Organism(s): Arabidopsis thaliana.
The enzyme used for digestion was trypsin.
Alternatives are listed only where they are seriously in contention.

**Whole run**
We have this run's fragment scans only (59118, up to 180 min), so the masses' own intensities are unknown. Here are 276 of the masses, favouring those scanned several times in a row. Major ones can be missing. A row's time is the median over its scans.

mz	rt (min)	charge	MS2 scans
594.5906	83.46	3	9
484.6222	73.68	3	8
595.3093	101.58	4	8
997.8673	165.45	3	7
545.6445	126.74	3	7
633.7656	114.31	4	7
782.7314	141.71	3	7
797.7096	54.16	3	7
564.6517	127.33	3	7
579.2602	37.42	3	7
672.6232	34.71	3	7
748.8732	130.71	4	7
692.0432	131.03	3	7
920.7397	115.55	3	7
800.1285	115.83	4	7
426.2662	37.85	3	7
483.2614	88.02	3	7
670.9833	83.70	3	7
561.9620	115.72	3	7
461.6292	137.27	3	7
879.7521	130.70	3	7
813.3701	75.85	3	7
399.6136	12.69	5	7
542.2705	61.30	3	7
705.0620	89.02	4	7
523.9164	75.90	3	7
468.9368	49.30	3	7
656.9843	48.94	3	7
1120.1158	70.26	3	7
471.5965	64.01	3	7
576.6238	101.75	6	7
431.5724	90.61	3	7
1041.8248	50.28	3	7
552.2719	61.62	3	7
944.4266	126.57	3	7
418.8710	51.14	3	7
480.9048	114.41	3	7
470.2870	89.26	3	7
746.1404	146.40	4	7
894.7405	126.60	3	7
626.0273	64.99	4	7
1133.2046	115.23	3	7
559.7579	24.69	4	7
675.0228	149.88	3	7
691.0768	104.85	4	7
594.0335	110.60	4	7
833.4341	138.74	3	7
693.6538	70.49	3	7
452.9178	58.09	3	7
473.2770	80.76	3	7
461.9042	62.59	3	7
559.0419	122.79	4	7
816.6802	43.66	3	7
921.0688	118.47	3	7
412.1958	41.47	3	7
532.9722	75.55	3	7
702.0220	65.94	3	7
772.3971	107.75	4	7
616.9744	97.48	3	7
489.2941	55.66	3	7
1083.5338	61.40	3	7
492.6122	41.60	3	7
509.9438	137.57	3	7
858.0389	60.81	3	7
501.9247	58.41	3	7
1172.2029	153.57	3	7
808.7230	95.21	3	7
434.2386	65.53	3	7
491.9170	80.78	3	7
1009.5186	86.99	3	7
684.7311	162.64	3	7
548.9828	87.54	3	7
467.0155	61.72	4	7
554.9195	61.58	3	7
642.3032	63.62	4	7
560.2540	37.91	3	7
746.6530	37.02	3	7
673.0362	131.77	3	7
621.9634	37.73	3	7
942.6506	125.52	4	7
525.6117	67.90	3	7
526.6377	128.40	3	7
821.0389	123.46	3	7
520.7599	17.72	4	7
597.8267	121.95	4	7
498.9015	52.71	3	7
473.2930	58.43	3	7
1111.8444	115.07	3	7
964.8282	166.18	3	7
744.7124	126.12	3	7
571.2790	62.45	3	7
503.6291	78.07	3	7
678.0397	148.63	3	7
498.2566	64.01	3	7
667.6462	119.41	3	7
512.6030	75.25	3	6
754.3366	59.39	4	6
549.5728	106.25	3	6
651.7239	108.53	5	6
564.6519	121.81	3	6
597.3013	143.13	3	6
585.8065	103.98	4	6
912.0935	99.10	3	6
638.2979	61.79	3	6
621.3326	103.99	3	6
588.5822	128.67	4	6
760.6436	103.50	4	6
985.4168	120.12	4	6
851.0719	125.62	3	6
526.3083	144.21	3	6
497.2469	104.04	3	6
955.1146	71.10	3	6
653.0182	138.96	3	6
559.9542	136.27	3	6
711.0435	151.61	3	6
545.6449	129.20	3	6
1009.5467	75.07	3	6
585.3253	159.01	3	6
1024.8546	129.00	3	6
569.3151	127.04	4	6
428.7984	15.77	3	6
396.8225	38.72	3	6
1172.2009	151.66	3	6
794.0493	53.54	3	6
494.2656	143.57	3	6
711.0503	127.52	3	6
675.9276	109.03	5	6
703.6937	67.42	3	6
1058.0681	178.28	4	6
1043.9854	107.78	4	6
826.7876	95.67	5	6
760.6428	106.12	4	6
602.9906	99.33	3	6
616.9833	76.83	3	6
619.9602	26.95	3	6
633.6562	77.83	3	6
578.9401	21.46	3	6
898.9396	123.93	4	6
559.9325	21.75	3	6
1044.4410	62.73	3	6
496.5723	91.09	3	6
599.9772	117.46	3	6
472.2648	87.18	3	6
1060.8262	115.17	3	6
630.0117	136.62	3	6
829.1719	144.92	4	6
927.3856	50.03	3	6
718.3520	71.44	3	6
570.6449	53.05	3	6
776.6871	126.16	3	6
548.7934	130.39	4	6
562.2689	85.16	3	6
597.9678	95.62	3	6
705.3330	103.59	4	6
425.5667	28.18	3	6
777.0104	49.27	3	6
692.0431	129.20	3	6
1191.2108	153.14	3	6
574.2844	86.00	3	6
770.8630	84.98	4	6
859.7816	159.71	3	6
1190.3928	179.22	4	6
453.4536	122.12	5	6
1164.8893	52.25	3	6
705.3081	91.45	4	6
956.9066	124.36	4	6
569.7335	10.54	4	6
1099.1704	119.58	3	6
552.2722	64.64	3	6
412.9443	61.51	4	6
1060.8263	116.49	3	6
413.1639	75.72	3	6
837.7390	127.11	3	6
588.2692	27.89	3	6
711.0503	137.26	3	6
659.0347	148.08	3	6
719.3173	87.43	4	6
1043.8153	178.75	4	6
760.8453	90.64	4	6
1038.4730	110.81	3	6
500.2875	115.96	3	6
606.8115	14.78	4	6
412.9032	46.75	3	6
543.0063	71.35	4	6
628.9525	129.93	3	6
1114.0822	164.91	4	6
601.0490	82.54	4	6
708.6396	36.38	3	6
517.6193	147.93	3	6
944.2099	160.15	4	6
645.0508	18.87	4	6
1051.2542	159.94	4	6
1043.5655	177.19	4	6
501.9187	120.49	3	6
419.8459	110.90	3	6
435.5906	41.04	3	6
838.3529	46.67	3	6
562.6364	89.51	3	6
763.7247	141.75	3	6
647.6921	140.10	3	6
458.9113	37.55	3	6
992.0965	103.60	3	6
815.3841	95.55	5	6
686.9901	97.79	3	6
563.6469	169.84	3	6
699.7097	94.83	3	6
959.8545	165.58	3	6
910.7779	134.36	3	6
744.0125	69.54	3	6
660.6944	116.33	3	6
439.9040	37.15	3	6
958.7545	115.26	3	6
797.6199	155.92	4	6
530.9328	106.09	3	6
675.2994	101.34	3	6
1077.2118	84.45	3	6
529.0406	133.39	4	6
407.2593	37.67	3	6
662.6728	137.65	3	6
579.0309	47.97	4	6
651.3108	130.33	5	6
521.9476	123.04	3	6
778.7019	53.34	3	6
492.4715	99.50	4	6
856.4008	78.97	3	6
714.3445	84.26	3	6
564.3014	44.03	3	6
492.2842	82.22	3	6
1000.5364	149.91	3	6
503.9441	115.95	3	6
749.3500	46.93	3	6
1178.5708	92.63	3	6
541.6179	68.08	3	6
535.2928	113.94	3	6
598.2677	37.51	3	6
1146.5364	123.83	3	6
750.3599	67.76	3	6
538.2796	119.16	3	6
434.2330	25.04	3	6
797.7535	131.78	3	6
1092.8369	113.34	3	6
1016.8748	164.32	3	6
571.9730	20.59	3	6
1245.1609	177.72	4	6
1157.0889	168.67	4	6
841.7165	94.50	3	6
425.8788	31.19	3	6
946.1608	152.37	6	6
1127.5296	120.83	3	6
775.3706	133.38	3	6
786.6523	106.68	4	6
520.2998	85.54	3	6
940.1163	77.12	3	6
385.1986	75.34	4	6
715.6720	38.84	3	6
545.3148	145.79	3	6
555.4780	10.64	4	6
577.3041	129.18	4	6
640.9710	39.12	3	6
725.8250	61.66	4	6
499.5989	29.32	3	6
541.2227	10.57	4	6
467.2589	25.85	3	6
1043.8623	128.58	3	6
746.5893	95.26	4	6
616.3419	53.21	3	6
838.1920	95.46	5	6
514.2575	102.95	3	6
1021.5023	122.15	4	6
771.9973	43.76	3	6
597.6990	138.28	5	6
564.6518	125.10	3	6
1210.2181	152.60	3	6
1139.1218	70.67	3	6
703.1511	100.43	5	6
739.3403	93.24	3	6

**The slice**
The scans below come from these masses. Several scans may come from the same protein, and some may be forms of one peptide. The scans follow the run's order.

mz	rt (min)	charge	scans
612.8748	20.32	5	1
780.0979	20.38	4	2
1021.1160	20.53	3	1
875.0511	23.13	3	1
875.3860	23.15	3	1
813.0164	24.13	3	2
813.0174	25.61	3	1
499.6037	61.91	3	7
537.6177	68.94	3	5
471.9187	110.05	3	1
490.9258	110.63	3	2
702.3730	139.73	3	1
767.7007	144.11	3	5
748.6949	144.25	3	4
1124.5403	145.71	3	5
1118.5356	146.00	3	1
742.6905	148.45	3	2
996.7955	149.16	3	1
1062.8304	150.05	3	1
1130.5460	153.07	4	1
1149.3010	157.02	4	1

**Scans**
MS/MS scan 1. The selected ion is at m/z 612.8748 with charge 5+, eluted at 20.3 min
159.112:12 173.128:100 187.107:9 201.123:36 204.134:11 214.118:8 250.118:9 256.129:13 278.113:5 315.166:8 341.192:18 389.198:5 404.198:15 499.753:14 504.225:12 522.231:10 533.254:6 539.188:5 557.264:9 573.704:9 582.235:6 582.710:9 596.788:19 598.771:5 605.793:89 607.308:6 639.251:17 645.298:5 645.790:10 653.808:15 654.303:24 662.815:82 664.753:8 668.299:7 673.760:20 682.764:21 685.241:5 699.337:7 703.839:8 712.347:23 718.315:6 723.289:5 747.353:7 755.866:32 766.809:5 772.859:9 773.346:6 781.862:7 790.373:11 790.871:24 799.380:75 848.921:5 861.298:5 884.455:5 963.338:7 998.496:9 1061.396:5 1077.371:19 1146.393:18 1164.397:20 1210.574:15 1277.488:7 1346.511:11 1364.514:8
Marked peaks: 173.128: a2, 605.793: y11^2+, 662.815: y12^2+, 799.380: y15^2+, 201.123: b2, 755.866: y14^2+, 654.303: y12-17^2+, 790.871: y15-17^2+, 712.347: y13^2+, 682.764: b12^2+, 673.760: b12-18^2+, 596.788: y11-18^2+, 341.192: y3, 639.251: b11^2+, 653.808: y12-18^2+, 404.198: y11^3+, 1210.574: y11, 499.753: y9^2+, 790.373: y15-18^2+, 1346.511: b12-18, 204.134: y2, 998.496: y9, 250.118: internal NY-28, 557.264: y10^2+, 187.107: y2-17, 315.166: b3, 214.118: internal VN, 703.839: y13-17^2+, 1364.514: b12, 747.353: y14-17^2+, 1277.488: b11, 699.337: y6, 533.254: y15^3+, 278.113: internal NY, 884.455: y8, 848.921: y16^2+, 766.809: b14-18^2+, 723.289: b13-18^2+
Match: TVNYDSHDETDSVSSVNPDNGKDKDHGK
Match confidence: 99%
Protein: Calcium-binding EF hand family protein (AN1_LOCUS2300, A0A654ECX6)

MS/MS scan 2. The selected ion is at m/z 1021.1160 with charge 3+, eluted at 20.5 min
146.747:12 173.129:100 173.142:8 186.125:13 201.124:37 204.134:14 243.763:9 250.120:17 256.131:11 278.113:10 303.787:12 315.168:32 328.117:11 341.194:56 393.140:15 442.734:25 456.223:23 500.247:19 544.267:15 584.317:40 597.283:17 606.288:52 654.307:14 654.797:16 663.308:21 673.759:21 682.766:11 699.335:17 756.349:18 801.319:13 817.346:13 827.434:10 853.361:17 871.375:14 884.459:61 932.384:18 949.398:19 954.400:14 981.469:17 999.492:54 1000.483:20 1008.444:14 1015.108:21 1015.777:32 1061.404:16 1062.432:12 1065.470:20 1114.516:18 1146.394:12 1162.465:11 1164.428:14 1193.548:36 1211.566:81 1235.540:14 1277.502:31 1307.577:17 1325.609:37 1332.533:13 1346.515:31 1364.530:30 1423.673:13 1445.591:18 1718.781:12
Against scan 1, this peptide measures about 0.99 Da heavier. The peaks in common include that scan's b3, b11, b12, b12^2+, y2, y3, y6 and y8. Shifted by that mass, divided by the ion's charge: scan 1's y9 to 999.492, y9^2+ to 500.247, y11 to 1211.566, y11^2+ to 606.288, y12^2+ to 663.308.
Marked peaks: 173.129: a2, 1211.566: y11, 884.459: y8, 341.194: y3, 999.492: y9, 606.288: y11^2+, 584.317: y5, 201.124: b2, 1325.609: y12, 1193.548: y11-18, 315.168: b3, 1346.515: b12-18, 1277.502: b11, 1364.530: b12, 442.734: y8^2+, 456.223: y4, 673.759: b12-18^2+, 663.308: y12^2+, 1015.108: parent-18^3+, 1065.470: y20^2+, 500.247: y9^2+, 932.384: b8, 756.349: y14^2+, 1445.591: b13-18, 1114.516: y10, 699.335: y6, 250.120: internal NY-28, 597.283: y11-18^2+, 1307.577: y12-18, 981.469: y9-18, 1061.404: b9, 654.797: y12-17^2+, 393.140: internal NYD, 654.307: y12-18^2+, 204.134: y2, 817.346: b7, 186.125: y2-18, 1162.465: b10, 328.117: internal PDN(deam), 682.766: b12^2+, 278.113: internal NY, 827.434: y7
Match: TVNYDSHDETDSVSSVNPDN(deam)GKDKDHGK
Match confidence: 99%
Protein: Calcium-binding EF hand family protein (AN1_LOCUS2300, A0A654ECX6)

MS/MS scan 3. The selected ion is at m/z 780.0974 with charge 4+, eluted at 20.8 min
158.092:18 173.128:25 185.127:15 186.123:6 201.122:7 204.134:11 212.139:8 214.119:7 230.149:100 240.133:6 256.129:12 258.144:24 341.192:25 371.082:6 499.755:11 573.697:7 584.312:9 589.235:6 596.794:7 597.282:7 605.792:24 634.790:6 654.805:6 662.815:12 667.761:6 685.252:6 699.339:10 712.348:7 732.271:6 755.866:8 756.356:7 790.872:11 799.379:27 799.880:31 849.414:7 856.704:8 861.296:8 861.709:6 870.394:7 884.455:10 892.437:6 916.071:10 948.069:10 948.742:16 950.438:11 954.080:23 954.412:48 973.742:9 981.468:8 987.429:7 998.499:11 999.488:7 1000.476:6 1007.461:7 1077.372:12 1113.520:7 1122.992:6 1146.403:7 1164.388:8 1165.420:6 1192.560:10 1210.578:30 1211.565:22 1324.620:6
Against scan 1, this peptide measures about 57.02 Da heavier. Recurring here: that scan's y9, y9^2+, y11, y11^2+, y12^2+, y13^2+, y14^2+ and y15^2+. Moved by the same mass, divided by the ion's charge: that scan's b2 to 258.144, b11^2+ to 667.761.
Marked peaks: 230.149: a2, 954.412: y26^3+ isotope, 799.880: y15^2+ isotope, 1210.578: y11, 799.379: y15^2+, 341.192: y3, 258.144: b2, 605.792: y11^2+, 954.080: y26^3+, 662.815: y12^2+, 790.872: y15-17^2+, 204.134: y2, 998.499: y9, 499.755: y9^2+, 699.339: y6, 884.455: y8, 1192.560: y11-18, 916.071: y25^3+, 584.312: y5, 981.468: y9-17, 755.866: y14^2+, 214.119: internal VN, 597.282: y11-17^2+, 712.348: y13^2+, 596.794: y11-18^2+, 1113.520: y10, 892.437: y17^2+, 186.123: y2-18, 1000.476: y19^2+, 240.133: b2-18, 861.709: y24^3+, 1324.620: y12, 667.761: b11^2+
Match: (cam)-TVNYDSHDETDSVSSVNPDNGKDKDHGK
Match confidence: 60%
Also possible: TVNYDSH(cam)DETDSVSSVNPDNGKDKDHGK [5%]
Positional isomers that this scan does not fully resolve.
Protein: Calcium-binding EF hand family protein (AN1_LOCUS2300, A0A654ECX6), if the peptide is right

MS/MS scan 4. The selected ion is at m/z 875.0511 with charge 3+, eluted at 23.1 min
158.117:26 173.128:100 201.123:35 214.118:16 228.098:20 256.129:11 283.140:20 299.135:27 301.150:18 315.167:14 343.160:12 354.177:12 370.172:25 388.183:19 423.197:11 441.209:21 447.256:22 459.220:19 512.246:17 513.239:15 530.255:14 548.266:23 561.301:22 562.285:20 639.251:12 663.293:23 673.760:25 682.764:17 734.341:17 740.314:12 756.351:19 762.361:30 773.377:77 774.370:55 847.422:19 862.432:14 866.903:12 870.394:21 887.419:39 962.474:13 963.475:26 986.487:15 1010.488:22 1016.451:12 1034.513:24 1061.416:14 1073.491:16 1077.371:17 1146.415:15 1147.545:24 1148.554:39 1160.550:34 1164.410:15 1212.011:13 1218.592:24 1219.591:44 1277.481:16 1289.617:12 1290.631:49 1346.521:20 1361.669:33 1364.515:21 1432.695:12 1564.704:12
Compared with scan 1, the neutral mass is about 437.21 Da lighter. The peaks in common include scan 1's b2, b3, b11, b11^2+, b12 and b12^2+. Shifted by that mass: that scan's y8 to 447.256 (y4 here), y9 to 561.301 (y5 here), y11 to 773.377 (y7 here).
Marked peaks: 173.128: a2, 773.377: y7, 887.419: y8, 201.123: b2, 1160.550: y11, 673.760: b12-18^2+, 447.256: y4, 561.301: y5, 1364.515: b12, 870.394: y8-17, 283.140: internal SVN-18, 1346.521: b12-18, 388.183: internal SSVN, 756.351: y7-17, 301.150: internal SVN, 512.246: internal PDNGK, 682.764: b12^2+, 1277.481: b11, 986.487: y9, 315.167: b3, 1061.416: b9, 1212.011: y22^2+, 639.251: b11^2+
Match: TVNYDSHDETDSVSSVNPDNGKDK
Match confidence: 90%
Protein: Calcium-binding EF hand family protein (AN1_LOCUS2300, A0A654ECX6)

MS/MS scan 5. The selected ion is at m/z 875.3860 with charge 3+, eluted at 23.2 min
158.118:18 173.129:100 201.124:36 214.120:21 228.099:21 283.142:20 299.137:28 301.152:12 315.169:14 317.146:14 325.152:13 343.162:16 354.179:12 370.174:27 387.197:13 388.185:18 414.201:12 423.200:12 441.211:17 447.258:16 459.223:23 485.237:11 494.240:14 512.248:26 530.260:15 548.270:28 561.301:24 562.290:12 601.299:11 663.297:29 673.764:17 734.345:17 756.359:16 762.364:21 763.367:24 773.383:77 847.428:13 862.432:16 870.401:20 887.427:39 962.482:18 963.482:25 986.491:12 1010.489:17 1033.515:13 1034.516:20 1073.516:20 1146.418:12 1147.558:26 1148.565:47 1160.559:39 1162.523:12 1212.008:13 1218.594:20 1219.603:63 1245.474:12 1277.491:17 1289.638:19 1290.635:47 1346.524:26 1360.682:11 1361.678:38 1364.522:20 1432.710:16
Marked peaks: 173.129: a2, 773.383: y7, 1160.559: y11, 887.427: y8, 201.124: b2, 512.248: internal PDNGK, 1346.524: b12-18, 561.301: y5, 283.142: internal SVN-18, 1364.522: b12, 1073.516: y10, 870.401: y8-17, 388.185: internal SSVN, 673.764: b12-18^2+, 1277.491: b11, 756.359: y7-17, 447.258: y4, 315.169: b3, 1212.008: y22^2+, 387.197: y7^2+, 986.491: y9, 301.152: internal SVN, 485.237: y9-17^2+
Match: TVNYDSHDETDSVSSVNPDNGKDK with an M+1 precursor
Match confidence: 90%
Protein: Calcium-binding EF hand family protein (AN1_LOCUS2300, A0A654ECX6)

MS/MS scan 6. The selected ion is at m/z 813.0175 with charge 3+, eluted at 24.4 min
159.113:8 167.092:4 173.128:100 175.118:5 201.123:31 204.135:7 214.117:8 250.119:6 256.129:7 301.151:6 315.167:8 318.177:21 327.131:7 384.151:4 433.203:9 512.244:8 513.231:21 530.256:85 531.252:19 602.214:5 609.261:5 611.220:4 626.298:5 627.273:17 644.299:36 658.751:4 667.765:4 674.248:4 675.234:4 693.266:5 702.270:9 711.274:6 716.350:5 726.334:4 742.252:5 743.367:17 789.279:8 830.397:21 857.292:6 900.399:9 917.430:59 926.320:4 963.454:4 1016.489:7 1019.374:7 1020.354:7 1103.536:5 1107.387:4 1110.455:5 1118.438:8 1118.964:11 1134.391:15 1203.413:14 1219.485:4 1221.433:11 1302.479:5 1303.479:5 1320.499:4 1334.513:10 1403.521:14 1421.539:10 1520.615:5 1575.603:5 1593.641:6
Against scan 4, the neutral mass is about 186.10 Da lighter. Shared peaks include scan 4's b2 and b3. Moved by the same mass, divided by the ion's charge: that scan's y22^2+ to 1118.964 (y20^2+ here).
Marked peaks: 173.128: a2, 530.256: y5, 917.430: y9, 644.299: y6, 201.123: b2, 513.231: y5-17, 830.397: y8, 318.177: y3, 627.273: y6-17, 743.367: y7, 1403.521: b12-18, 1118.964: y20^2+, 1334.513: b11, 1421.539: b12, 702.270: b12-18^2+, 900.399: y9-17, 433.203: y4, 1118.438: b9, 315.167: b3, 512.244: y5-18, 214.117: internal VN, 1016.489: y10, 204.135: y2, 327.131: internal NPD, 711.274: b12^2+, 301.151: y3-17, 1110.455: y20-17^2+, 1520.615: b13, 1103.536: y11, 384.151: internal PDNG, 658.751: b11-18^2+, 1219.485: b10, 726.334: y7-17, 667.765: b11^2+
Match: TVNYDSH(cam)DETDSVSSVNPDNGK
Match confidence: 50%
Also possible: TVNYDSHDE(cam)TDSVSSVNPDNGK [10%]; TVNYDSHD(cam)ETDSVSSVNPDNGK [5%]; TVNYD(cam)SHDETDSVSSVNPDNGK [5%]
Positional isomers that this scan does not fully resolve.
Protein: Calcium-binding EF hand family protein (AN1_LOCUS2300, A0A654ECX6), if the peptide is right

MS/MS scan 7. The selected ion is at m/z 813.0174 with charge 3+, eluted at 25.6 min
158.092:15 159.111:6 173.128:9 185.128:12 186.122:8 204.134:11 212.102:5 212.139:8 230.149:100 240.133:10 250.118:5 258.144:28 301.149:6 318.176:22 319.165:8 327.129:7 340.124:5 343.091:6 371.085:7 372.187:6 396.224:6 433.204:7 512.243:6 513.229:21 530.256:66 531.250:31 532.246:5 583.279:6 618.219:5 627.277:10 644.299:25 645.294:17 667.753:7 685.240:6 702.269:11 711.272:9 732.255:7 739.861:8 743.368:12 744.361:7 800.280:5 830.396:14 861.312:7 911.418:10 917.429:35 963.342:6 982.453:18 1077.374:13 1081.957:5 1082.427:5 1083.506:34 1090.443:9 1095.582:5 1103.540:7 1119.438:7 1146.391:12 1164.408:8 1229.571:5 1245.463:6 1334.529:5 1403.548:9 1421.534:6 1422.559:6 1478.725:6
Marked peaks: 230.149: a2, 530.256: y5, 917.429: y9, 258.144: b2, 644.299: y6, 318.176: y3, 513.229: y5-17, 830.396: y8, 743.368: y7, 204.134: y2, 702.269: b12-18^2+, 240.133: b2-18, 627.277: y6-17, 1090.443: y20^2+, 1403.548: b12-18, 711.272: b12^2+, 186.122: y2-18, 327.129: internal NPD, 1103.540: y11, 433.204: y4, 667.753: b11^2+, 372.187: b3, 301.149: y3-17, 1421.534: b12, 512.243: y5-18, 212.102: internal NP, 340.124: internal DSH
Match: (cam)-TVNYDSHDETDSVSSVNPDNGK
Match confidence: 70%
Protein: Calcium-binding EF hand family protein (AN1_LOCUS2300, A0A654ECX6), if the peptide is right

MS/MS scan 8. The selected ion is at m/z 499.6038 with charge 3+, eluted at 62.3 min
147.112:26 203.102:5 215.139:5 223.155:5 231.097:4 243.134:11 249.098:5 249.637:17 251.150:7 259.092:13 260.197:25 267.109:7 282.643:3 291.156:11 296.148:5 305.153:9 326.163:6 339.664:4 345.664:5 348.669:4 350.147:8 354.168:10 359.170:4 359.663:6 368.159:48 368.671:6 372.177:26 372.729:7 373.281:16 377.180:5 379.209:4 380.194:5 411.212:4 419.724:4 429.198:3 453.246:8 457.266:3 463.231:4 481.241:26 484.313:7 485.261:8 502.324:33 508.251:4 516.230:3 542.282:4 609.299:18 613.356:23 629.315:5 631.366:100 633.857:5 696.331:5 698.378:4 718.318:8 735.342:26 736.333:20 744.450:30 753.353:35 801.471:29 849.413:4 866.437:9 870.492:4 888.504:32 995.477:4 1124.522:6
Marked peaks: 631.366: y5, 368.159: b3, 753.353: b7, 502.324: y4, 888.504: y8, 744.450: y6, 801.471: y7, 372.177: internal LEE, 735.342: b7-18, 481.241: b4, 147.112: y1, 260.197: y2, 613.356: y5-18, 736.333: b7-17, 609.299: b5, 373.281: y3, 259.092: internal EE, 243.134: internal LE, 354.168: internal LEE-18, 866.437: b8, 305.153: b5^2+, 485.261: internal LEEL, 350.147: b3-18, 453.246: a4, 484.313: y4-18, 372.729: y6^2+, 267.109: internal EH, 251.150: internal HI, 1124.522: b10, 296.148: b5-18^2+, 203.102: a2, 633.857: y11^2+, 377.180: b7^2+, 696.331: b6, 223.155: internal HI-28, 249.098: internal EH-18, 215.139: internal LE-28, 380.194: internal EHI, 231.097: b2, 870.492: y8-18, 463.231: b4-18, 379.209: internal HIQ, 339.664: b6-18^2+, 849.413: b8-17, 508.251: internal EHIQ, 348.669: b6^2+, 995.477: b9, 698.378: y12^2+, 429.198: internal GLEE
Match: TEHIQSGLEELIK
Match confidence: 99%
Protein: Calcium-binding EF hand family protein (AN1_LOCUS2300, A0A654ECX6)

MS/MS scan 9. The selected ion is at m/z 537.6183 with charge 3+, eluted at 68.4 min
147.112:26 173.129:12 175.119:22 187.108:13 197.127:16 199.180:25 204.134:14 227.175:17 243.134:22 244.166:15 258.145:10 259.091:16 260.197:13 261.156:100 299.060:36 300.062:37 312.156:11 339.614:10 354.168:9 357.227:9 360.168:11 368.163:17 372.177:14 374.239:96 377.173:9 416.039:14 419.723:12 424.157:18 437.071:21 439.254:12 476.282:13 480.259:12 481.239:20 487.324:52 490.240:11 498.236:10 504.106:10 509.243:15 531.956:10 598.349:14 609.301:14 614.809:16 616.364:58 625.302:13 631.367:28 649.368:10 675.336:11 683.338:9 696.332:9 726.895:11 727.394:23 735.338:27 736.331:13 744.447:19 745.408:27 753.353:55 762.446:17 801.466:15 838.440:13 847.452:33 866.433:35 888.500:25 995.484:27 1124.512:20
Relative to scan 8, this peptide measures about 114.04 Da heavier. The peaks in common include that scan's b4, b5, b6, b7, b7^2+, b8, b9 and b10. Shifted by that mass: scan 8's y1 to 261.156 (y2 here), y2 to 374.239 (y3 here), y3 to 487.324 (y4 here), y4 to 616.364 (y5 here), y5 to 745.408 (y6 here).
Marked peaks: 261.156: y2, 374.239: y3, 616.364: y5, 753.353: b7, 487.324: y4, 866.433: b8, 995.484: b9, 745.408: y6, 735.338: b7-18, 199.180: internal LI-28, 727.394: y6-18, 243.134: internal LE, 1124.512: b10, 481.239: b4, 368.163: b3, 227.175: internal LI, 259.091: internal EE, 244.166: y4^2+, 609.301: b5, 598.349: y5-18, 372.177: internal LEE, 838.440: a8, 736.331: b7-17, 258.145: internal SGL, 498.236: b9^2+, 354.168: internal LEE-18, 377.173: b7^2+, 696.332: b6
Match: TEHIQSGLEELIKN
Match confidence: 99%
Protein: Calcium-binding EF hand family protein (AN1_LOCUS2300, A0A654ECX6)

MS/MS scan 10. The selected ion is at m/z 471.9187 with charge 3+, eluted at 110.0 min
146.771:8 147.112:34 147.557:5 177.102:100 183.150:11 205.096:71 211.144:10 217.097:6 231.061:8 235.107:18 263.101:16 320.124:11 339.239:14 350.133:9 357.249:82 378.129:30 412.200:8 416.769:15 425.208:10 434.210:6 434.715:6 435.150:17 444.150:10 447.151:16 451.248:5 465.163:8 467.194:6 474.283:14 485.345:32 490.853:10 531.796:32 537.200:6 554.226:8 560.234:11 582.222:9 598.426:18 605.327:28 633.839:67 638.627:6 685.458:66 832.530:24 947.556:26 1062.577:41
Marked peaks: 177.102: a2, 357.249: y3, 205.096: b2, 633.839: y11^2+, 685.458: y6, 1062.577: y9, 147.112: y1, 485.345: y4, 531.796: y9^2+, 378.129: internal FDD, 605.327: y10^2+, 947.556: y8, 832.530: y7, 598.426: y5, 235.107: internal FS, 435.150: internal GFDD, 263.101: internal FD, 416.769: y7^2+, 339.239: y3-18, 474.283: y8^2+, 320.124: internal GFD, 183.150: internal PI-28, 211.144: internal PI, 582.222: b5, 350.133: internal DFS, 231.061: internal DD, 465.163: internal DDFS, 554.226: a5, 217.097: internal FS-18, 467.194: b4
Match: FGFDDFSIKPIK
Match confidence: 99%
Protein: Calcium-binding EF hand family protein (AN1_LOCUS2300, A0A654ECX6)

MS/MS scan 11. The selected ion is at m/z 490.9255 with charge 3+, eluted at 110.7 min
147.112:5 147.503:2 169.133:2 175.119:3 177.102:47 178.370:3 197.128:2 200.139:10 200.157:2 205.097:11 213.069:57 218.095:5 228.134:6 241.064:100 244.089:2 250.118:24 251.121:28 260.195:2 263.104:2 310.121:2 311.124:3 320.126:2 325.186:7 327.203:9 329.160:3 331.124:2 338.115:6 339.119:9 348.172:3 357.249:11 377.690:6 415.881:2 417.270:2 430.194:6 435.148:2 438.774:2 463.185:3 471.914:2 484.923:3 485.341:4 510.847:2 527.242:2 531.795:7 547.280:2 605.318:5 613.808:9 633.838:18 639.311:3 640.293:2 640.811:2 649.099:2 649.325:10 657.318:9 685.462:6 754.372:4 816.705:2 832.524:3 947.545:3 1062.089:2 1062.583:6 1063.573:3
Compared with scan 10, this peptide measures about 57.02 Da heavier. The peaks in common include scan 10's y4, y6, y7, y8, y9, y9^2+, y10^2+ and y11^2+.
Marked peaks: 177.102: a2, 633.838: y11^2+, 205.097: b2, 357.249: y3, 531.795: y9^2+, 1062.583: y9, 685.462: y6, 147.112: y1, 605.318: y10^2+, 485.341: y4, 832.524: y7, 947.545: y8, 484.923: parent-18^3+, 435.148: internal GFDD, 320.126: internal GFD, 471.914: y12^3+, 260.195: y2
Match: GFGFDDFSIKPIK
Match confidence: 99%
Protein: Calcium-binding EF hand family protein (AN1_LOCUS2300, A0A654ECX6)

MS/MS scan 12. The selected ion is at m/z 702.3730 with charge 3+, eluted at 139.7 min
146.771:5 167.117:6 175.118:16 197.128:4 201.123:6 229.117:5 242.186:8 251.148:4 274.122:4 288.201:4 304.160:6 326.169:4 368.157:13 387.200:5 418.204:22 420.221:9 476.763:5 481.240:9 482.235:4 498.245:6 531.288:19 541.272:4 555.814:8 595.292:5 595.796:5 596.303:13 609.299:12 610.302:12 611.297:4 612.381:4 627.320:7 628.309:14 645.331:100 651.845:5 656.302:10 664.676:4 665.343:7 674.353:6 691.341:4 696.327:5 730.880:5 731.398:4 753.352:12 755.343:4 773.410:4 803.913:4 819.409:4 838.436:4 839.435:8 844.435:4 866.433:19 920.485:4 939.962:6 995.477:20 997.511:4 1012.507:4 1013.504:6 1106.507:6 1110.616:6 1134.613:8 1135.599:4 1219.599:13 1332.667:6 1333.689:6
Compared with scan 9, this peptide measures about 494.26 Da heavier. Shared peaks include that scan's b3, b4, b5, b6, b7, b8, b9 and b9^2+. Moved by the same mass: that scan's y5 to 1110.616 (y9 here).
Marked peaks: 645.331: y5, 418.204: y3, 995.477: b9, 531.288: y4, 866.433: b8, 175.118: y1, 628.309: y5-17, 1219.599: b11, 368.157: b3, 610.302: b11^2+, 753.352: b7, 609.299: b5, 481.240: b4, 555.814: y9^2+, 242.186: internal IK, 627.320: y5-18, 498.245: b9^2+, 1332.667: b12, 304.160: y2, 1110.616: y9, 1106.507: b10, 730.880: b13^2+, 696.327: b6, 838.436: a8, 251.148: internal HI
Match: TEHIQSGLEE(-h2o)LIKNLNER
Match confidence: 85%
Protein: Calcium-binding EF hand family protein (AN1_LOCUS2300, A0A654ECX6)

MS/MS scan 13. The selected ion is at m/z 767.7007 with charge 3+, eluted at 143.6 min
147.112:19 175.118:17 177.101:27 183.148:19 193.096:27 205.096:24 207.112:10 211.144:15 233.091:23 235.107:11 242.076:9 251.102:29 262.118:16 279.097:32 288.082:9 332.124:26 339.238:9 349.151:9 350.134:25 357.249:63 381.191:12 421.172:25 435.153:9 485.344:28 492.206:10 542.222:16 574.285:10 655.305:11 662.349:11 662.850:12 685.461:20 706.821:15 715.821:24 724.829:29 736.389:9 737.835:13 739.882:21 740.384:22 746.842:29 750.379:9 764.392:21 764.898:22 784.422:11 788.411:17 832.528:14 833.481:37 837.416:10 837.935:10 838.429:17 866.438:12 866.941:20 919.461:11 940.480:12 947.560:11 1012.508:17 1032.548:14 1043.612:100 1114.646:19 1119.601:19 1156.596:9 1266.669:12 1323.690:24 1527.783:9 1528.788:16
Compared with scan 11, this peptide measures about 830.33 Da heavier. The peaks in common include scan 11's y1, y3, y4, y6, y7 and y8.
Marked peaks: 357.249: y3, 279.097: b2, 251.102: a2, 485.344: y4, 332.124: internal DFS-18, 350.134: internal DFS, 1323.690: y11, 764.898: y13^2+ isotope, 764.392: y13^2+, 685.461: y6, 866.941: y15^2+ isotope, 1119.601: y9, 147.112: y1, 838.429: y14^2+ isotope, 1528.788: y13 isotope, 262.118: internal GFG, 832.528: y7, 866.438: y15^2+, 1266.669: y10, 662.850: y11^2+ isotope, 662.349: y11^2+, 947.560: y8, 837.935: y14^2+, 435.153: internal FD(cam)D, 349.151: internal SGFG, 1527.783: y13, 339.238: y3-18
Match: YDSGFGFGFGFD(cam)DFSIKPIK
Match confidence: 85%
Protein: Calcium-binding EF hand family protein (AN1_LOCUS2300, A0A654ECX6)

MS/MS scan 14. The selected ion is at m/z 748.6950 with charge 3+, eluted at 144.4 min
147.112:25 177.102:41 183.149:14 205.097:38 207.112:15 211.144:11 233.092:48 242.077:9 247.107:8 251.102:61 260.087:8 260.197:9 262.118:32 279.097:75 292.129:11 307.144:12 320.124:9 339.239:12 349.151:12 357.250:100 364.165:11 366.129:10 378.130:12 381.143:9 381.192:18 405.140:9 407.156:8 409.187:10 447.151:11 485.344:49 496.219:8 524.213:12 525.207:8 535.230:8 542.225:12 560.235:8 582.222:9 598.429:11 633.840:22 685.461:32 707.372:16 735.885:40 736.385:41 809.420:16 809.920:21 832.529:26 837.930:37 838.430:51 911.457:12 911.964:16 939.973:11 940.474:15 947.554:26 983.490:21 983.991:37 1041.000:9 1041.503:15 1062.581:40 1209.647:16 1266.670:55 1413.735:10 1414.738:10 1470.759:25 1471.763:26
Compared with scan 13, this peptide measures about 57.02 Da lighter. Recurring here: that scan's b2, y1, y3, y4, y6, y7 and y8. Moved by the same mass, divided by the ion's charge: that scan's y9 to 1062.581, y10 to 1209.647, y11 to 1266.670, y11^2+ to 633.840, y13 to 1470.759.
Marked peaks: 357.250: y3, 279.097: b2, 251.102: a2, 1266.670: y11, 838.430: y15^2+ isotope, 485.344: y4, 177.102: internal GF-28, 736.385: y13^2+ isotope, 1062.581: y9, 735.885: y13^2+, 205.097: internal GF, 837.930: y15^2+, 983.991: y18^2+ isotope, 262.118: internal GFG, 685.461: y6, 1471.763: y13 isotope, 947.554: y8, 832.529: y7, 1470.759: y13, 147.112: y1, 633.840: y11^2+, 809.920: y14^2+ isotope, 983.490: y18^2+, 809.420: y14^2+, 1209.647: y10, 911.964: y16^2+ isotope, 707.372: y12^2+, 1041.503: y19^2+ isotope, 940.474: y17^2+ isotope, 183.149: internal PI-28, 911.457: y16^2+, 339.239: y3-18, 378.130: internal FDD, 349.151: internal SGFG, 211.144: internal PI, 598.429: y5, 939.973: y17^2+, 292.129: internal SGF, 366.129: b3, 1414.738: y12 isotope, 1413.735: y12, 409.187: internal GFGF, 1041.000: y19^2+, 242.077: internal DSG-18, 405.140: b4-18, 260.197: y2, 320.124: internal GFD, 260.087: internal DSG, 407.156: internal DSGF
Match: YDSGFGFGFGFDDFSIKPIK
Match confidence: 99%
Protein: Calcium-binding EF hand family protein (AN1_LOCUS2300, A0A654ECX6)

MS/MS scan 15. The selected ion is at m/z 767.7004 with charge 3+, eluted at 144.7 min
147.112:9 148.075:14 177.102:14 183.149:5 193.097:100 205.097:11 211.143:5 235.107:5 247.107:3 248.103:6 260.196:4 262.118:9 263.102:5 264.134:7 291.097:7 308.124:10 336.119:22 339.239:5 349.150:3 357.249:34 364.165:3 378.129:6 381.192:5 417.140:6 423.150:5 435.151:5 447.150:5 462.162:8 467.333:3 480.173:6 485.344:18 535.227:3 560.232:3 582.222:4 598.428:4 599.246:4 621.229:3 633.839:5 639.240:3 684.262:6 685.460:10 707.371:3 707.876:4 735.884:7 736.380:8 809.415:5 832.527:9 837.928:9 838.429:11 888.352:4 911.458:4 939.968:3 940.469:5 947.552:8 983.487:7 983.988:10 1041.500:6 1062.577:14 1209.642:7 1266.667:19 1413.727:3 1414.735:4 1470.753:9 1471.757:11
The same precursor as scan 13. A modification may sit on another residue here, which would move the fragments between the two sites. Recurring here: that scan's y1, y3, y4, y6, y7 and y8.
Marked peaks: 193.097: a1, 357.249: y3, 336.119: b2, 1266.667: y11, 485.344: y4, 1062.577: y9, 177.102: internal GF-28, 205.097: internal GF, 838.429: y15^2+ isotope, 1471.757: y13 isotope, 983.988: y18^2+ isotope, 308.124: a2, 685.460: y6, 832.527: y7, 147.112: y1, 1470.753: y13, 262.118: internal GFG, 837.928: y15^2+, 947.552: y8, 462.162: b4-18, 736.380: y13^2+ isotope, 983.487: y18^2+, 735.884: y13^2+, 1209.642: y10, 480.173: b4, 684.262: b6, 378.129: internal FDD, 633.839: y11^2+, 435.151: internal GFDD, 183.149: internal PI-28, 235.107: internal FS, 211.143: internal PI, 423.150: b3, 809.415: y14^2+, 263.102: internal FD, 940.469: y17^2+ isotope, 339.239: y3-18, 911.458: y16^2+, 888.352: b8, 1414.735: y12 isotope, 707.876: y12^2+ isotope, 598.428: y5, 260.196: y2, 1413.727: y12, 939.968: y17^2+, 349.150: internal SGFG, 707.371: y12^2+, 467.333: y4-18
Match: (cam)-YDSGFGFGFGFDDFSIKPIK
Match confidence: 65%
Also possible: YD(cam)SGFGFGFGFDDFSIKPIK [10%]
Positional isomers that this scan does not fully resolve.
Protein: Calcium-binding EF hand family protein (AN1_LOCUS2300, A0A654ECX6), if the peptide is right

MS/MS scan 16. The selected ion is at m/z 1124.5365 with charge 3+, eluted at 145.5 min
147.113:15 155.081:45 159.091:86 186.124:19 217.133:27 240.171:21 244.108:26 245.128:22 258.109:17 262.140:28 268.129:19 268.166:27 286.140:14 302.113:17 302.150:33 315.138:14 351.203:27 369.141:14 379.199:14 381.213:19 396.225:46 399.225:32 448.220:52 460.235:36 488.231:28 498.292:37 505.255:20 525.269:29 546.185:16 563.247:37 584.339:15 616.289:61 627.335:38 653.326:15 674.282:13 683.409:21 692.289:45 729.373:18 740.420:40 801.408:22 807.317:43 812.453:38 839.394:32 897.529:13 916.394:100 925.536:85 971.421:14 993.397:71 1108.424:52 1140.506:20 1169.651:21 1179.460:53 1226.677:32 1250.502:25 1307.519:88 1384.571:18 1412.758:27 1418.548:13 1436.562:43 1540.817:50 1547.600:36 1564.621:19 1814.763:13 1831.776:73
Marked peaks: 916.394: y16^2+, 1307.519: y11, 159.091: imm W, 925.536: b9, 1831.776: y16, 993.397: y7, 616.289: internal PFGWQ, 1179.460: y9, 1108.424: y8, 448.220: y3, 1540.817: b14, 396.225: internal QPGI, 155.081: internal PG, 692.289: y5, 1436.562: y12, 807.317: y6, 627.335: internal PTSLVE, 812.453: b8, 563.247: y4, 498.292: internal PTSLV, 1547.600: y13-17, 302.150: internal PFG, 399.225: internal PTSL, 1226.677: b12, 525.269: internal PGIQE, 262.140: y2, 488.231: internal PFGW, 217.133: internal PF-28, 1412.758: b13, 268.166: internal PGI, 244.108: internal GW, 1250.502: y10, 245.128: internal PF, 683.409: b7, 1169.651: b11, 186.124: b2, 1564.621: y13, 268.129: internal PTS-18, 302.113: internal DW, 258.109: internal QE, 546.185: internal DWDE, 584.339: b6, 147.113: y1, 971.421: y17-18^2+, 286.140: internal PTS, 1814.763: y16-17, 1418.548: y12-18, 674.282: y5-18
Match: GKPTSLVELPFGWQPGIQEGAADWDEDWDK
Match confidence: 99%
Protein: Calcium-binding EF hand family protein (AN1_LOCUS2300, A0A654ECX6)

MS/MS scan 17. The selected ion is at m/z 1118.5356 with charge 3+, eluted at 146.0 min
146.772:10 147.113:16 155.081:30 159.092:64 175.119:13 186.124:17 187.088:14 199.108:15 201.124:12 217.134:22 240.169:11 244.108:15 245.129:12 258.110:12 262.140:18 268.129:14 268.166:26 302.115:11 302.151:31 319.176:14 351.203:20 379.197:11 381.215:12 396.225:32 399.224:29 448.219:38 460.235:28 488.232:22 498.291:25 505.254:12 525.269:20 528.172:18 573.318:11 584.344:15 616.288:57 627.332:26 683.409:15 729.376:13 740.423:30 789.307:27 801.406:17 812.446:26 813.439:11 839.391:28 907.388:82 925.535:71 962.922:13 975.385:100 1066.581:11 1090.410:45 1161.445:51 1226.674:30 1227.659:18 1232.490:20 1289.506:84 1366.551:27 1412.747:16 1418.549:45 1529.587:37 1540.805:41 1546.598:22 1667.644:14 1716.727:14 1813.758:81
Marked peaks: 975.385: y7, 1289.506: y11, 907.388: y16^2+, 1813.758: y16, 925.535: b9, 159.092: imm W, 616.288: internal PFGWQ, 1161.445: y9, 1090.410: y8, 1418.549: y12, 1540.805: b14, 448.219: y3, 1529.587: y13-17, 396.225: internal QPGI, 302.151: internal PFG, 1226.674: b12, 155.081: internal PG, 399.224: internal PTSL, 789.307: y6, 812.446: b8, 268.166: internal PGI, 627.332: internal PTSLVE, 498.291: internal PTSLV, 1546.598: y13, 217.134: internal PF-28, 488.232: internal PFGW, 525.269: internal PGIQE, 1232.490: y10, 528.172: internal DWD(-h2o)E, 262.140: y2, 186.124: b2, 1412.747: b13, 147.113: y1, 244.108: internal GW, 683.409: b7, 199.108: internal PT, 584.344: b6, 1716.727: y15, 245.129: internal PF, 201.124: internal SL, 258.110: internal QE, 302.115: internal DW
Match: GKPTSLVELPFGWQPGIQEGAADWD(-h2o)EDWDK
Match confidence: 40%
Also possible: GKPTSLVELPFGWQPGIQEGAADWDED(-h2o)WDK [40%]; GKPTSLVELPFGWQPGIQEGAADWDE(-h2o)DWDK [15%]
Positional isomers that this scan does not fully resolve.
Protein: Calcium-binding EF hand family protein (AN1_LOCUS2300, A0A654ECX6)

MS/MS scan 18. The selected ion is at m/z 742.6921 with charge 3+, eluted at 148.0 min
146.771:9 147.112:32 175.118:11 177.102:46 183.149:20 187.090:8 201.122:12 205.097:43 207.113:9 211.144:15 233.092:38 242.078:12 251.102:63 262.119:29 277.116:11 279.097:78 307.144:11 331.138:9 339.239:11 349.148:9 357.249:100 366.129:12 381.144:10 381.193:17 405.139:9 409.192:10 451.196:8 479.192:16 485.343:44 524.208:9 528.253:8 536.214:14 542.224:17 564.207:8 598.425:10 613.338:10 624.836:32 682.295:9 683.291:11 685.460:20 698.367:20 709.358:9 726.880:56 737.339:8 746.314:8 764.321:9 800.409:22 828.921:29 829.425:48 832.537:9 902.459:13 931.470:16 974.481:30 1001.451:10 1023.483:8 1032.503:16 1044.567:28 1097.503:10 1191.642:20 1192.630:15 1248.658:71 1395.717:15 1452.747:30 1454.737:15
Marked peaks: 357.249: y3, 279.097: b2, 1248.658: y11, 251.102: a2, 726.880: y13^2+, 829.425: y15^2+ isotope, 177.102: internal GF-28, 485.343: y4, 205.097: internal GF, 147.112: y1, 624.836: y11^2+, 974.481: y18^2+, 1452.747: y13, 262.119: internal GFG, 828.921: y15^2+, 1044.567: y9, 800.409: y14^2+, 183.149: internal PI-28, 698.367: y12^2+, 685.460: y6, 1191.642: y10, 1395.717: y12, 211.144: internal PI, 902.459: y16^2+, 366.129: b3, 201.122: internal SI, 339.239: y3-18, 598.425: y5, 349.148: internal SGFG, 832.537: y7, 405.139: b4-18, 1023.483: y19-17^2+
Match: YDSGFGFGFGFD(-h2o)DFSIKPIK
Match confidence: 45%
Also possible: YDSGFGFGFGFDD(-h2o)FSIKPIK [45%]
Positional isomers that this scan does not fully resolve.
Protein: Calcium-binding EF hand family protein (AN1_LOCUS2300, A0A654ECX6)

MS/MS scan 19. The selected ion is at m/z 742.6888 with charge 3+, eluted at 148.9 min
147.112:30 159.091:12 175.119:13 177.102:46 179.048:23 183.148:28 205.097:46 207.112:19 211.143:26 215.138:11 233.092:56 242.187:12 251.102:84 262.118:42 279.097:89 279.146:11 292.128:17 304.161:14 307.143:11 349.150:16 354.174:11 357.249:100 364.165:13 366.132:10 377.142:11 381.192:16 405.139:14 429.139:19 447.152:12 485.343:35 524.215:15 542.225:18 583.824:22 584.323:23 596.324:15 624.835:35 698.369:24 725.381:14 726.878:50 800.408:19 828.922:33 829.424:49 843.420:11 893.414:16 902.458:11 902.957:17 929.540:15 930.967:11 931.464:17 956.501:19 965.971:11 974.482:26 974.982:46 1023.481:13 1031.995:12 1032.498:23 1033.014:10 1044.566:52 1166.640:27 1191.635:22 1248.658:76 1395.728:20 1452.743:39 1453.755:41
Compared with scan 14, the neutral mass is about 18.02 Da lighter. Shared peaks include that scan's b2, b3, y1, y3 and y4. Moved by the same mass, divided by the ion's charge: scan 14's y8 to 929.540, y9 to 1044.566, y10 to 1191.635, y11 to 1248.658, y11^2+ to 624.835.
Marked peaks: 357.249: y3, 279.097: b2, 251.102: a2, 1248.658: y11, 1044.566: y9, 726.878: y13^2+, 829.424: y15^2+ isotope, 177.102: internal GF-28, 205.097: internal GF, 974.982: y18^2+ isotope, 262.118: internal GFG, 1453.755: y13 isotope, 1452.743: y13, 624.835: y11^2+, 485.343: y4, 828.922: y15^2+, 147.112: y1, 183.148: internal PI-28, 211.143: internal PI, 974.482: y18^2+, 698.369: y12^2+, 1032.498: y19^2+ isotope, 1191.635: y10, 1395.728: y12, 800.408: y14^2+, 931.464: y17^2+ isotope, 902.957: y16^2+ isotope, 292.128: internal SGF, 349.150: internal SGFG, 929.540: y8, 596.324: y10^2+, 405.139: b4-18, 1023.481: y19-17^2+, 1031.995: y19^2+, 447.152: internal DD(-h2o)FS, 242.187: y2-18, 930.967: y17^2+, 902.458: y16^2+, 965.971: y18-17^2+, 366.132: b3
Match: YDSGFGFGFGFDD(-h2o)FSIKPIK
Match confidence: 60%
Also possible: YDSGFGFGFGFDDFS(-h2o)IKPIK [25%]
Positional isomers that this scan does not fully resolve.
Protein: Calcium-binding EF hand family protein (AN1_LOCUS2300, A0A654ECX6)

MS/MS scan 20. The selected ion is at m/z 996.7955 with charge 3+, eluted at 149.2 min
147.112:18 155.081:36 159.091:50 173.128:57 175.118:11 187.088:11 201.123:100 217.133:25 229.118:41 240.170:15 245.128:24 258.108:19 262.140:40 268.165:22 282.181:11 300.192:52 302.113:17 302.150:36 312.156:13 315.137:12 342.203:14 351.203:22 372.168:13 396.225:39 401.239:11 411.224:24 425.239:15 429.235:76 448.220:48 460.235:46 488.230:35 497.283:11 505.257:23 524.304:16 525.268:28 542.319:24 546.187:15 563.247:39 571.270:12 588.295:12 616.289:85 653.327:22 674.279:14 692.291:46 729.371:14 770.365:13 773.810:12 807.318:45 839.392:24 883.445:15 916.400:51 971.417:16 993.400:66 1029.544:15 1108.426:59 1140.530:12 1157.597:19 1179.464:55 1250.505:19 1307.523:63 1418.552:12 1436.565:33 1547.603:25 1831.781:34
Compared with scan 16, this peptide measures about 383.22 Da lighter. Shared peaks include scan 16's y7, y8, y9, y10, y11, y12, y16 and y16^2+. Shifted by that mass: that scan's b6 to 201.123 (b2 here), b7 to 300.192 (b3 here), b8 to 429.235 (b4 here), b9 to 542.319 (b5 here), b13 to 1029.544 (b9 here).
Marked peaks: 201.123: b2, 616.289: internal PFGWQ, 429.235: b4, 993.400: y7, 1307.523: y11, 1108.426: y8, 173.128: a2, 1179.464: y9, 300.192: b3, 916.400: y16^2+, 159.091: imm W, 448.220: y3, 692.291: y5, 807.318: y6, 229.118: internal VE, 262.140: y2, 396.225: internal QPGI, 563.247: y4, 302.150: internal PFG, 155.081: internal PG, 488.230: internal PFGW, 1831.781: y16, 1436.565: y12, 525.268: internal PGIQE, 1547.603: y13-17, 217.133: internal PF-28, 542.319: b5, 411.224: b4-18, 245.128: internal PF, 268.165: internal PGI, 258.108: internal QE, 1250.505: y10, 1157.597: b10, 147.112: y1, 302.113: internal DW, 524.304: b5-18, 971.417: y17-18^2+, 546.187: internal DWDE, 1029.544: b9, 342.203: internal LVE, 674.279: y5-18, 372.168: internal GWQ, 773.810: y13-18^2+, 1418.552: y12-18, 401.239: a4, 282.181: b3-18
Match: SLVELPFGWQPGIQEGAADWDEDWDK
Match confidence: 99%
Protein: Calcium-binding EF hand family protein (AN1_LOCUS2300, A0A654ECX6)

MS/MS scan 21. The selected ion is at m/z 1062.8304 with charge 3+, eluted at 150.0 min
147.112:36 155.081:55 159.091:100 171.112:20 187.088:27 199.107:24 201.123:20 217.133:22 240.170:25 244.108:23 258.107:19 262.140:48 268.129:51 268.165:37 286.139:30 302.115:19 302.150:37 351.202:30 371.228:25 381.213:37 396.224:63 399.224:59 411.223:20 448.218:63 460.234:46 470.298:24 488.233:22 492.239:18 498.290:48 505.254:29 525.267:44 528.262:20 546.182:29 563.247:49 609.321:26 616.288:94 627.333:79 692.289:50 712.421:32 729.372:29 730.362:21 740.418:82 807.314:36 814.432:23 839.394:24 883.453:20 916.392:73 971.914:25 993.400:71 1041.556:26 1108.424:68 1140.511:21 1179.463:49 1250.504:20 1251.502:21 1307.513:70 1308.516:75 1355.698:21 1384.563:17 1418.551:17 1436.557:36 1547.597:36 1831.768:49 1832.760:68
Against scan 16, the neutral mass is about 185.12 Da lighter. Shared peaks include that scan's y7, y8, y9, y10, y11, y12, y16 and y16^2+. Moved by the same mass: that scan's b6 to 399.224 (b4 here), b7 to 498.290 (b5 here), b8 to 627.333 (b6 here), b9 to 740.418 (b7 here), b12 to 1041.556 (b10 here).
Marked peaks: 159.091: imm W, 616.288: internal PFGWQ, 740.418: b7, 627.333: b6, 1308.516: y11 isotope, 916.392: y16^2+, 993.400: y7, 1307.513: y11, 1832.760: y16 isotope, 1108.424: y8, 396.224: internal QPGI, 448.218: y3, 399.224: b4, 155.081: internal PG, 268.129: b3-18, 692.289: y5, 563.247: y4, 1831.768: y16, 1179.463: y9, 498.290: b5, 262.140: y2, 525.267: internal PGIQE, 302.150: internal PFG, 381.213: b4-18, 268.165: internal PGI, 1547.597: y13-17, 807.314: y6, 147.112: y1, 1436.557: y12, 712.421: a7, 286.139: b3, 546.182: internal DWDE, 1041.556: b10, 609.321: b6-18, 371.228: a4, 971.914: y17-17^2+, 199.107: b2, 470.298: a5, 244.108: internal GW, 1251.502: y10 isotope, 1355.698: b12, 201.123: internal SL, 171.112: a2, 1250.504: y10, 258.107: internal QE, 302.115: internal DW, 1418.551: y12-18
Match: PTSLVELPFGWQPGIQEGAADWDEDWDK
Match confidence: 99%
Protein: Calcium-binding EF hand family protein (AN1_LOCUS2300, A0A654ECX6)

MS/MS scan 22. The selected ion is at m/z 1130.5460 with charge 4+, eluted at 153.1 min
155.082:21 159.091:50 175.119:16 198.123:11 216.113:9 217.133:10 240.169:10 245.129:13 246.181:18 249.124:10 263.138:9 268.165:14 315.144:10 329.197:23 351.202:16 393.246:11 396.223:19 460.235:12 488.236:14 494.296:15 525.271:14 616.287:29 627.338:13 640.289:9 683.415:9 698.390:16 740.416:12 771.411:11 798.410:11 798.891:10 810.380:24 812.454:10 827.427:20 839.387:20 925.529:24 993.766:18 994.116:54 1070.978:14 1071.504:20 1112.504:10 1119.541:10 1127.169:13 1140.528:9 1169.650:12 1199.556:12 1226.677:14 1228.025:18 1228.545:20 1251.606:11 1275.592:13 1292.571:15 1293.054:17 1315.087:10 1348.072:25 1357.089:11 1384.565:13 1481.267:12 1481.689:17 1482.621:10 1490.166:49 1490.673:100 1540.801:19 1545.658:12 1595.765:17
Marked peaks: 1490.673: y26^2+ isotope, 159.091: imm W, 1490.166: y26^2+, 616.287: internal PFGWQ, 1348.072: y23-17^2+, 925.529: b9, 827.427: y7, 1071.504: y9, 396.223: internal QPGI, 1540.801: b14, 1228.025: y21^2+, 993.766: y26^3+, 246.181: y2, 1595.765: y13, 698.390: y6, 1292.571: y22^2+, 494.296: y4, 268.165: internal PGI, 1070.978: y17^2+, 1226.677: b12, 627.338: internal PTSLVE, 1545.658: y27-17^2+, 1169.650: b11, 393.246: y3, 812.454: b8, 683.415: b7
Match: GKPTSLVELPFGWQPGIQEGAADWDEDWD(-h2o)KLEDEGFTFVK
Match confidence: 25%
Also possible: GKPTSLVELPFGWQPGIQEGAADWD(-h2o)EDWDKLEDEGFTFVK [5%]; GKPTSLVELPFGWQPGIQEGAADWDED(-h2o)WDKLEDEGFTFVK [5%]
Positional isomers that this scan does not fully resolve.
Protein: Calcium-binding EF hand family protein (AN1_LOCUS2300, A0A654ECX6), if the peptide is right

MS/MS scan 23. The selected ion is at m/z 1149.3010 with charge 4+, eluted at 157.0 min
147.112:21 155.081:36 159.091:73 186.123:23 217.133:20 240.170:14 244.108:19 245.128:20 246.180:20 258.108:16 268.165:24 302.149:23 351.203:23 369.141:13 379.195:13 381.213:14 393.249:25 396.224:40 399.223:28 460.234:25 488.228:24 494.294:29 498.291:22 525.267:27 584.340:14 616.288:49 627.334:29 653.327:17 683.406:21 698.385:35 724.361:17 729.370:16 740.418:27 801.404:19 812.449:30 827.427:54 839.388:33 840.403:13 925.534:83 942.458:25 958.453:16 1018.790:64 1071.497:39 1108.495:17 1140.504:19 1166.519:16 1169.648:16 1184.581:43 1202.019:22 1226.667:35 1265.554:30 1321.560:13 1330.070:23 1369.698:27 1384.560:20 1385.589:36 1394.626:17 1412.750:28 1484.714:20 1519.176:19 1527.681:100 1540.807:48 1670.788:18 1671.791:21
Compared with scan 16, this peptide measures about 1222.59 Da heavier. Shared peaks include that scan's b7, b8, b9, b11, b12, b13, b14 and y1. Shifted by that mass, divided by the ion's charge: that scan's y2 to 1484.714 (y12 here), y3 to 1670.788 (y13 here), y16^2+ to 1527.681 (y26^2+ here).
Marked peaks: 1527.681: y26^2+, 925.534: b9, 159.091: imm W, 1018.790: y26^3+, 827.427: y7, 616.288: internal PFGWQ, 1540.807: b14, 1184.581: y10, 396.224: internal QPGI, 1071.497: y9, 1385.589: y23-17^2+, 155.081: internal PG, 1226.667: b12, 698.385: y6, 1265.554: y21^2+, 812.449: b8, 494.294: y4, 627.334: internal PTSLVE, 399.223: internal PTSL, 1412.750: b13, 525.267: internal PGIQE, 1369.698: y11, 393.249: y3, 942.458: y8, 488.228: internal PFGW, 268.165: internal PGI, 186.123: b2, 302.149: internal PFG, 1330.070: y22^2+, 498.291: internal PTSLV, 683.406: b7, 147.112: y1, 1671.791: y13 isotope, 1484.714: y12, 217.133: internal PF-28, 245.128: internal PF, 246.180: y2, 244.108: internal GW, 1519.176: y26-17^2+, 1670.788: y13, 1108.495: y17^2+, 258.108: internal QE, 1169.648: b11, 584.340: b6, 1321.560: y22-17^2+
Match: GKPTSLVELPFGWQPGIQEGAADWDEDWDK(cam)LEDEGFTFVK
Match confidence: 75%
Also possible: GKPTSLVELPFGWQPGIQEGAADWDEDWD(cam)KLEDEGFTFVK [10%]
Positional isomers that this scan does not fully resolve.
Protein: Calcium-binding EF hand family protein (AN1_LOCUS2300, A0A654ECX6)

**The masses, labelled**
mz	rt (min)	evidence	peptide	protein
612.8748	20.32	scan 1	TVNYDSHDETDSVSSVNPDNGKDKDHGK	Calcium-binding EF hand family protein (A0A654ECX6)
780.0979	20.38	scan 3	(cam)-TVNYDSHDETDSVSSVNPDNGKDKDHGK (uncertain)	Calcium-binding EF hand family protein (A0A654ECX6), if the peptide is right
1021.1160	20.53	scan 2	TVNYDSHDETDSVSSVNPDN(deam)GKDKDHGK	Calcium-binding EF hand family protein (A0A654ECX6)
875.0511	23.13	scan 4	TVNYDSHDETDSVSSVNPDNGKDK	Calcium-binding EF hand family protein (A0A654ECX6)
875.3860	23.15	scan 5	TVNYDSHDETDSVSSVNPDNGKDK with an M+1 precursor	Calcium-binding EF hand family protein (A0A654ECX6)
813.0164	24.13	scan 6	TVNYDSH(cam)DETDSVSSVNPDNGK (uncertain)	Calcium-binding EF hand family protein (A0A654ECX6), if the peptide is right
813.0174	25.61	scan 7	(cam)-TVNYDSHDETDSVSSVNPDNGK (uncertain)	Calcium-binding EF hand family protein (A0A654ECX6), if the peptide is right
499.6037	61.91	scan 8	TEHIQSGLEELIK	Calcium-binding EF hand family protein (A0A654ECX6)
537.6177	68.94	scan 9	TEHIQSGLEELIKN	Calcium-binding EF hand family protein (A0A654ECX6)
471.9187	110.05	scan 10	FGFDDFSIKPIK	Calcium-binding EF hand family protein (A0A654ECX6)
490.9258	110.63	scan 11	GFGFDDFSIKPIK	Calcium-binding EF hand family protein (A0A654ECX6)
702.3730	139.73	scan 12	TEHIQSGLEE(-h2o)LIKNLNER	Calcium-binding EF hand family protein (A0A654ECX6)
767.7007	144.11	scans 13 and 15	YDSGFGFGFGFD(cam)DFSIKPIK	Calcium-binding EF hand family protein (A0A654ECX6)
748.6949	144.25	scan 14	YDSGFGFGFGFDDFSIKPIK	Calcium-binding EF hand family protein (A0A654ECX6)
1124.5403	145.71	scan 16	GKPTSLVELPFGWQPGIQEGAADWDEDWDK	Calcium-binding EF hand family protein (A0A654ECX6)
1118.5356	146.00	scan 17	GKPTSLVELPFGWQPGIQEGAADWD(-h2o)EDWDK (site uncertain)	Calcium-binding EF hand family protein (A0A654ECX6)
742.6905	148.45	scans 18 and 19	YDSGFGFGFGFDD(-h2o)FSIKPIK (site uncertain)	Calcium-binding EF hand family protein (A0A654ECX6)
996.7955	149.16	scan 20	SLVELPFGWQPGIQEGAADWDEDWDK	Calcium-binding EF hand family protein (A0A654ECX6)
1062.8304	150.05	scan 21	PTSLVELPFGWQPGIQEGAADWDEDWDK	Calcium-binding EF hand family protein (A0A654ECX6)
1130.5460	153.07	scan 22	GKPTSLVELPFGWQPGIQEGAADWDEDWD(-h2o)KLEDEGFTFVK (only a guess)	Calcium-binding EF hand family protein (A0A654ECX6), if the peptide is right
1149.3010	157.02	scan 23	GKPTSLVELPFGWQPGIQEGAADWDEDWDK(cam)LEDEGFTFVK (site uncertain)	Calcium-binding EF hand family protein (A0A654ECX6)

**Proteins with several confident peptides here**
- Scans 1, 2, 4, 5, 8, 9, 10, 11, 12, 13, 14, 16, 17, 18, 19, 20, 21 and 23: 12 peptides of Calcium-binding EF hand family protein (AN1_LOCUS2300, A0A654ECX6). These scans cover residues 746-763, 771-810 and 921-968 of its 1248 residues. Scans 3, 6, 7, 15 and 22 may belong here too.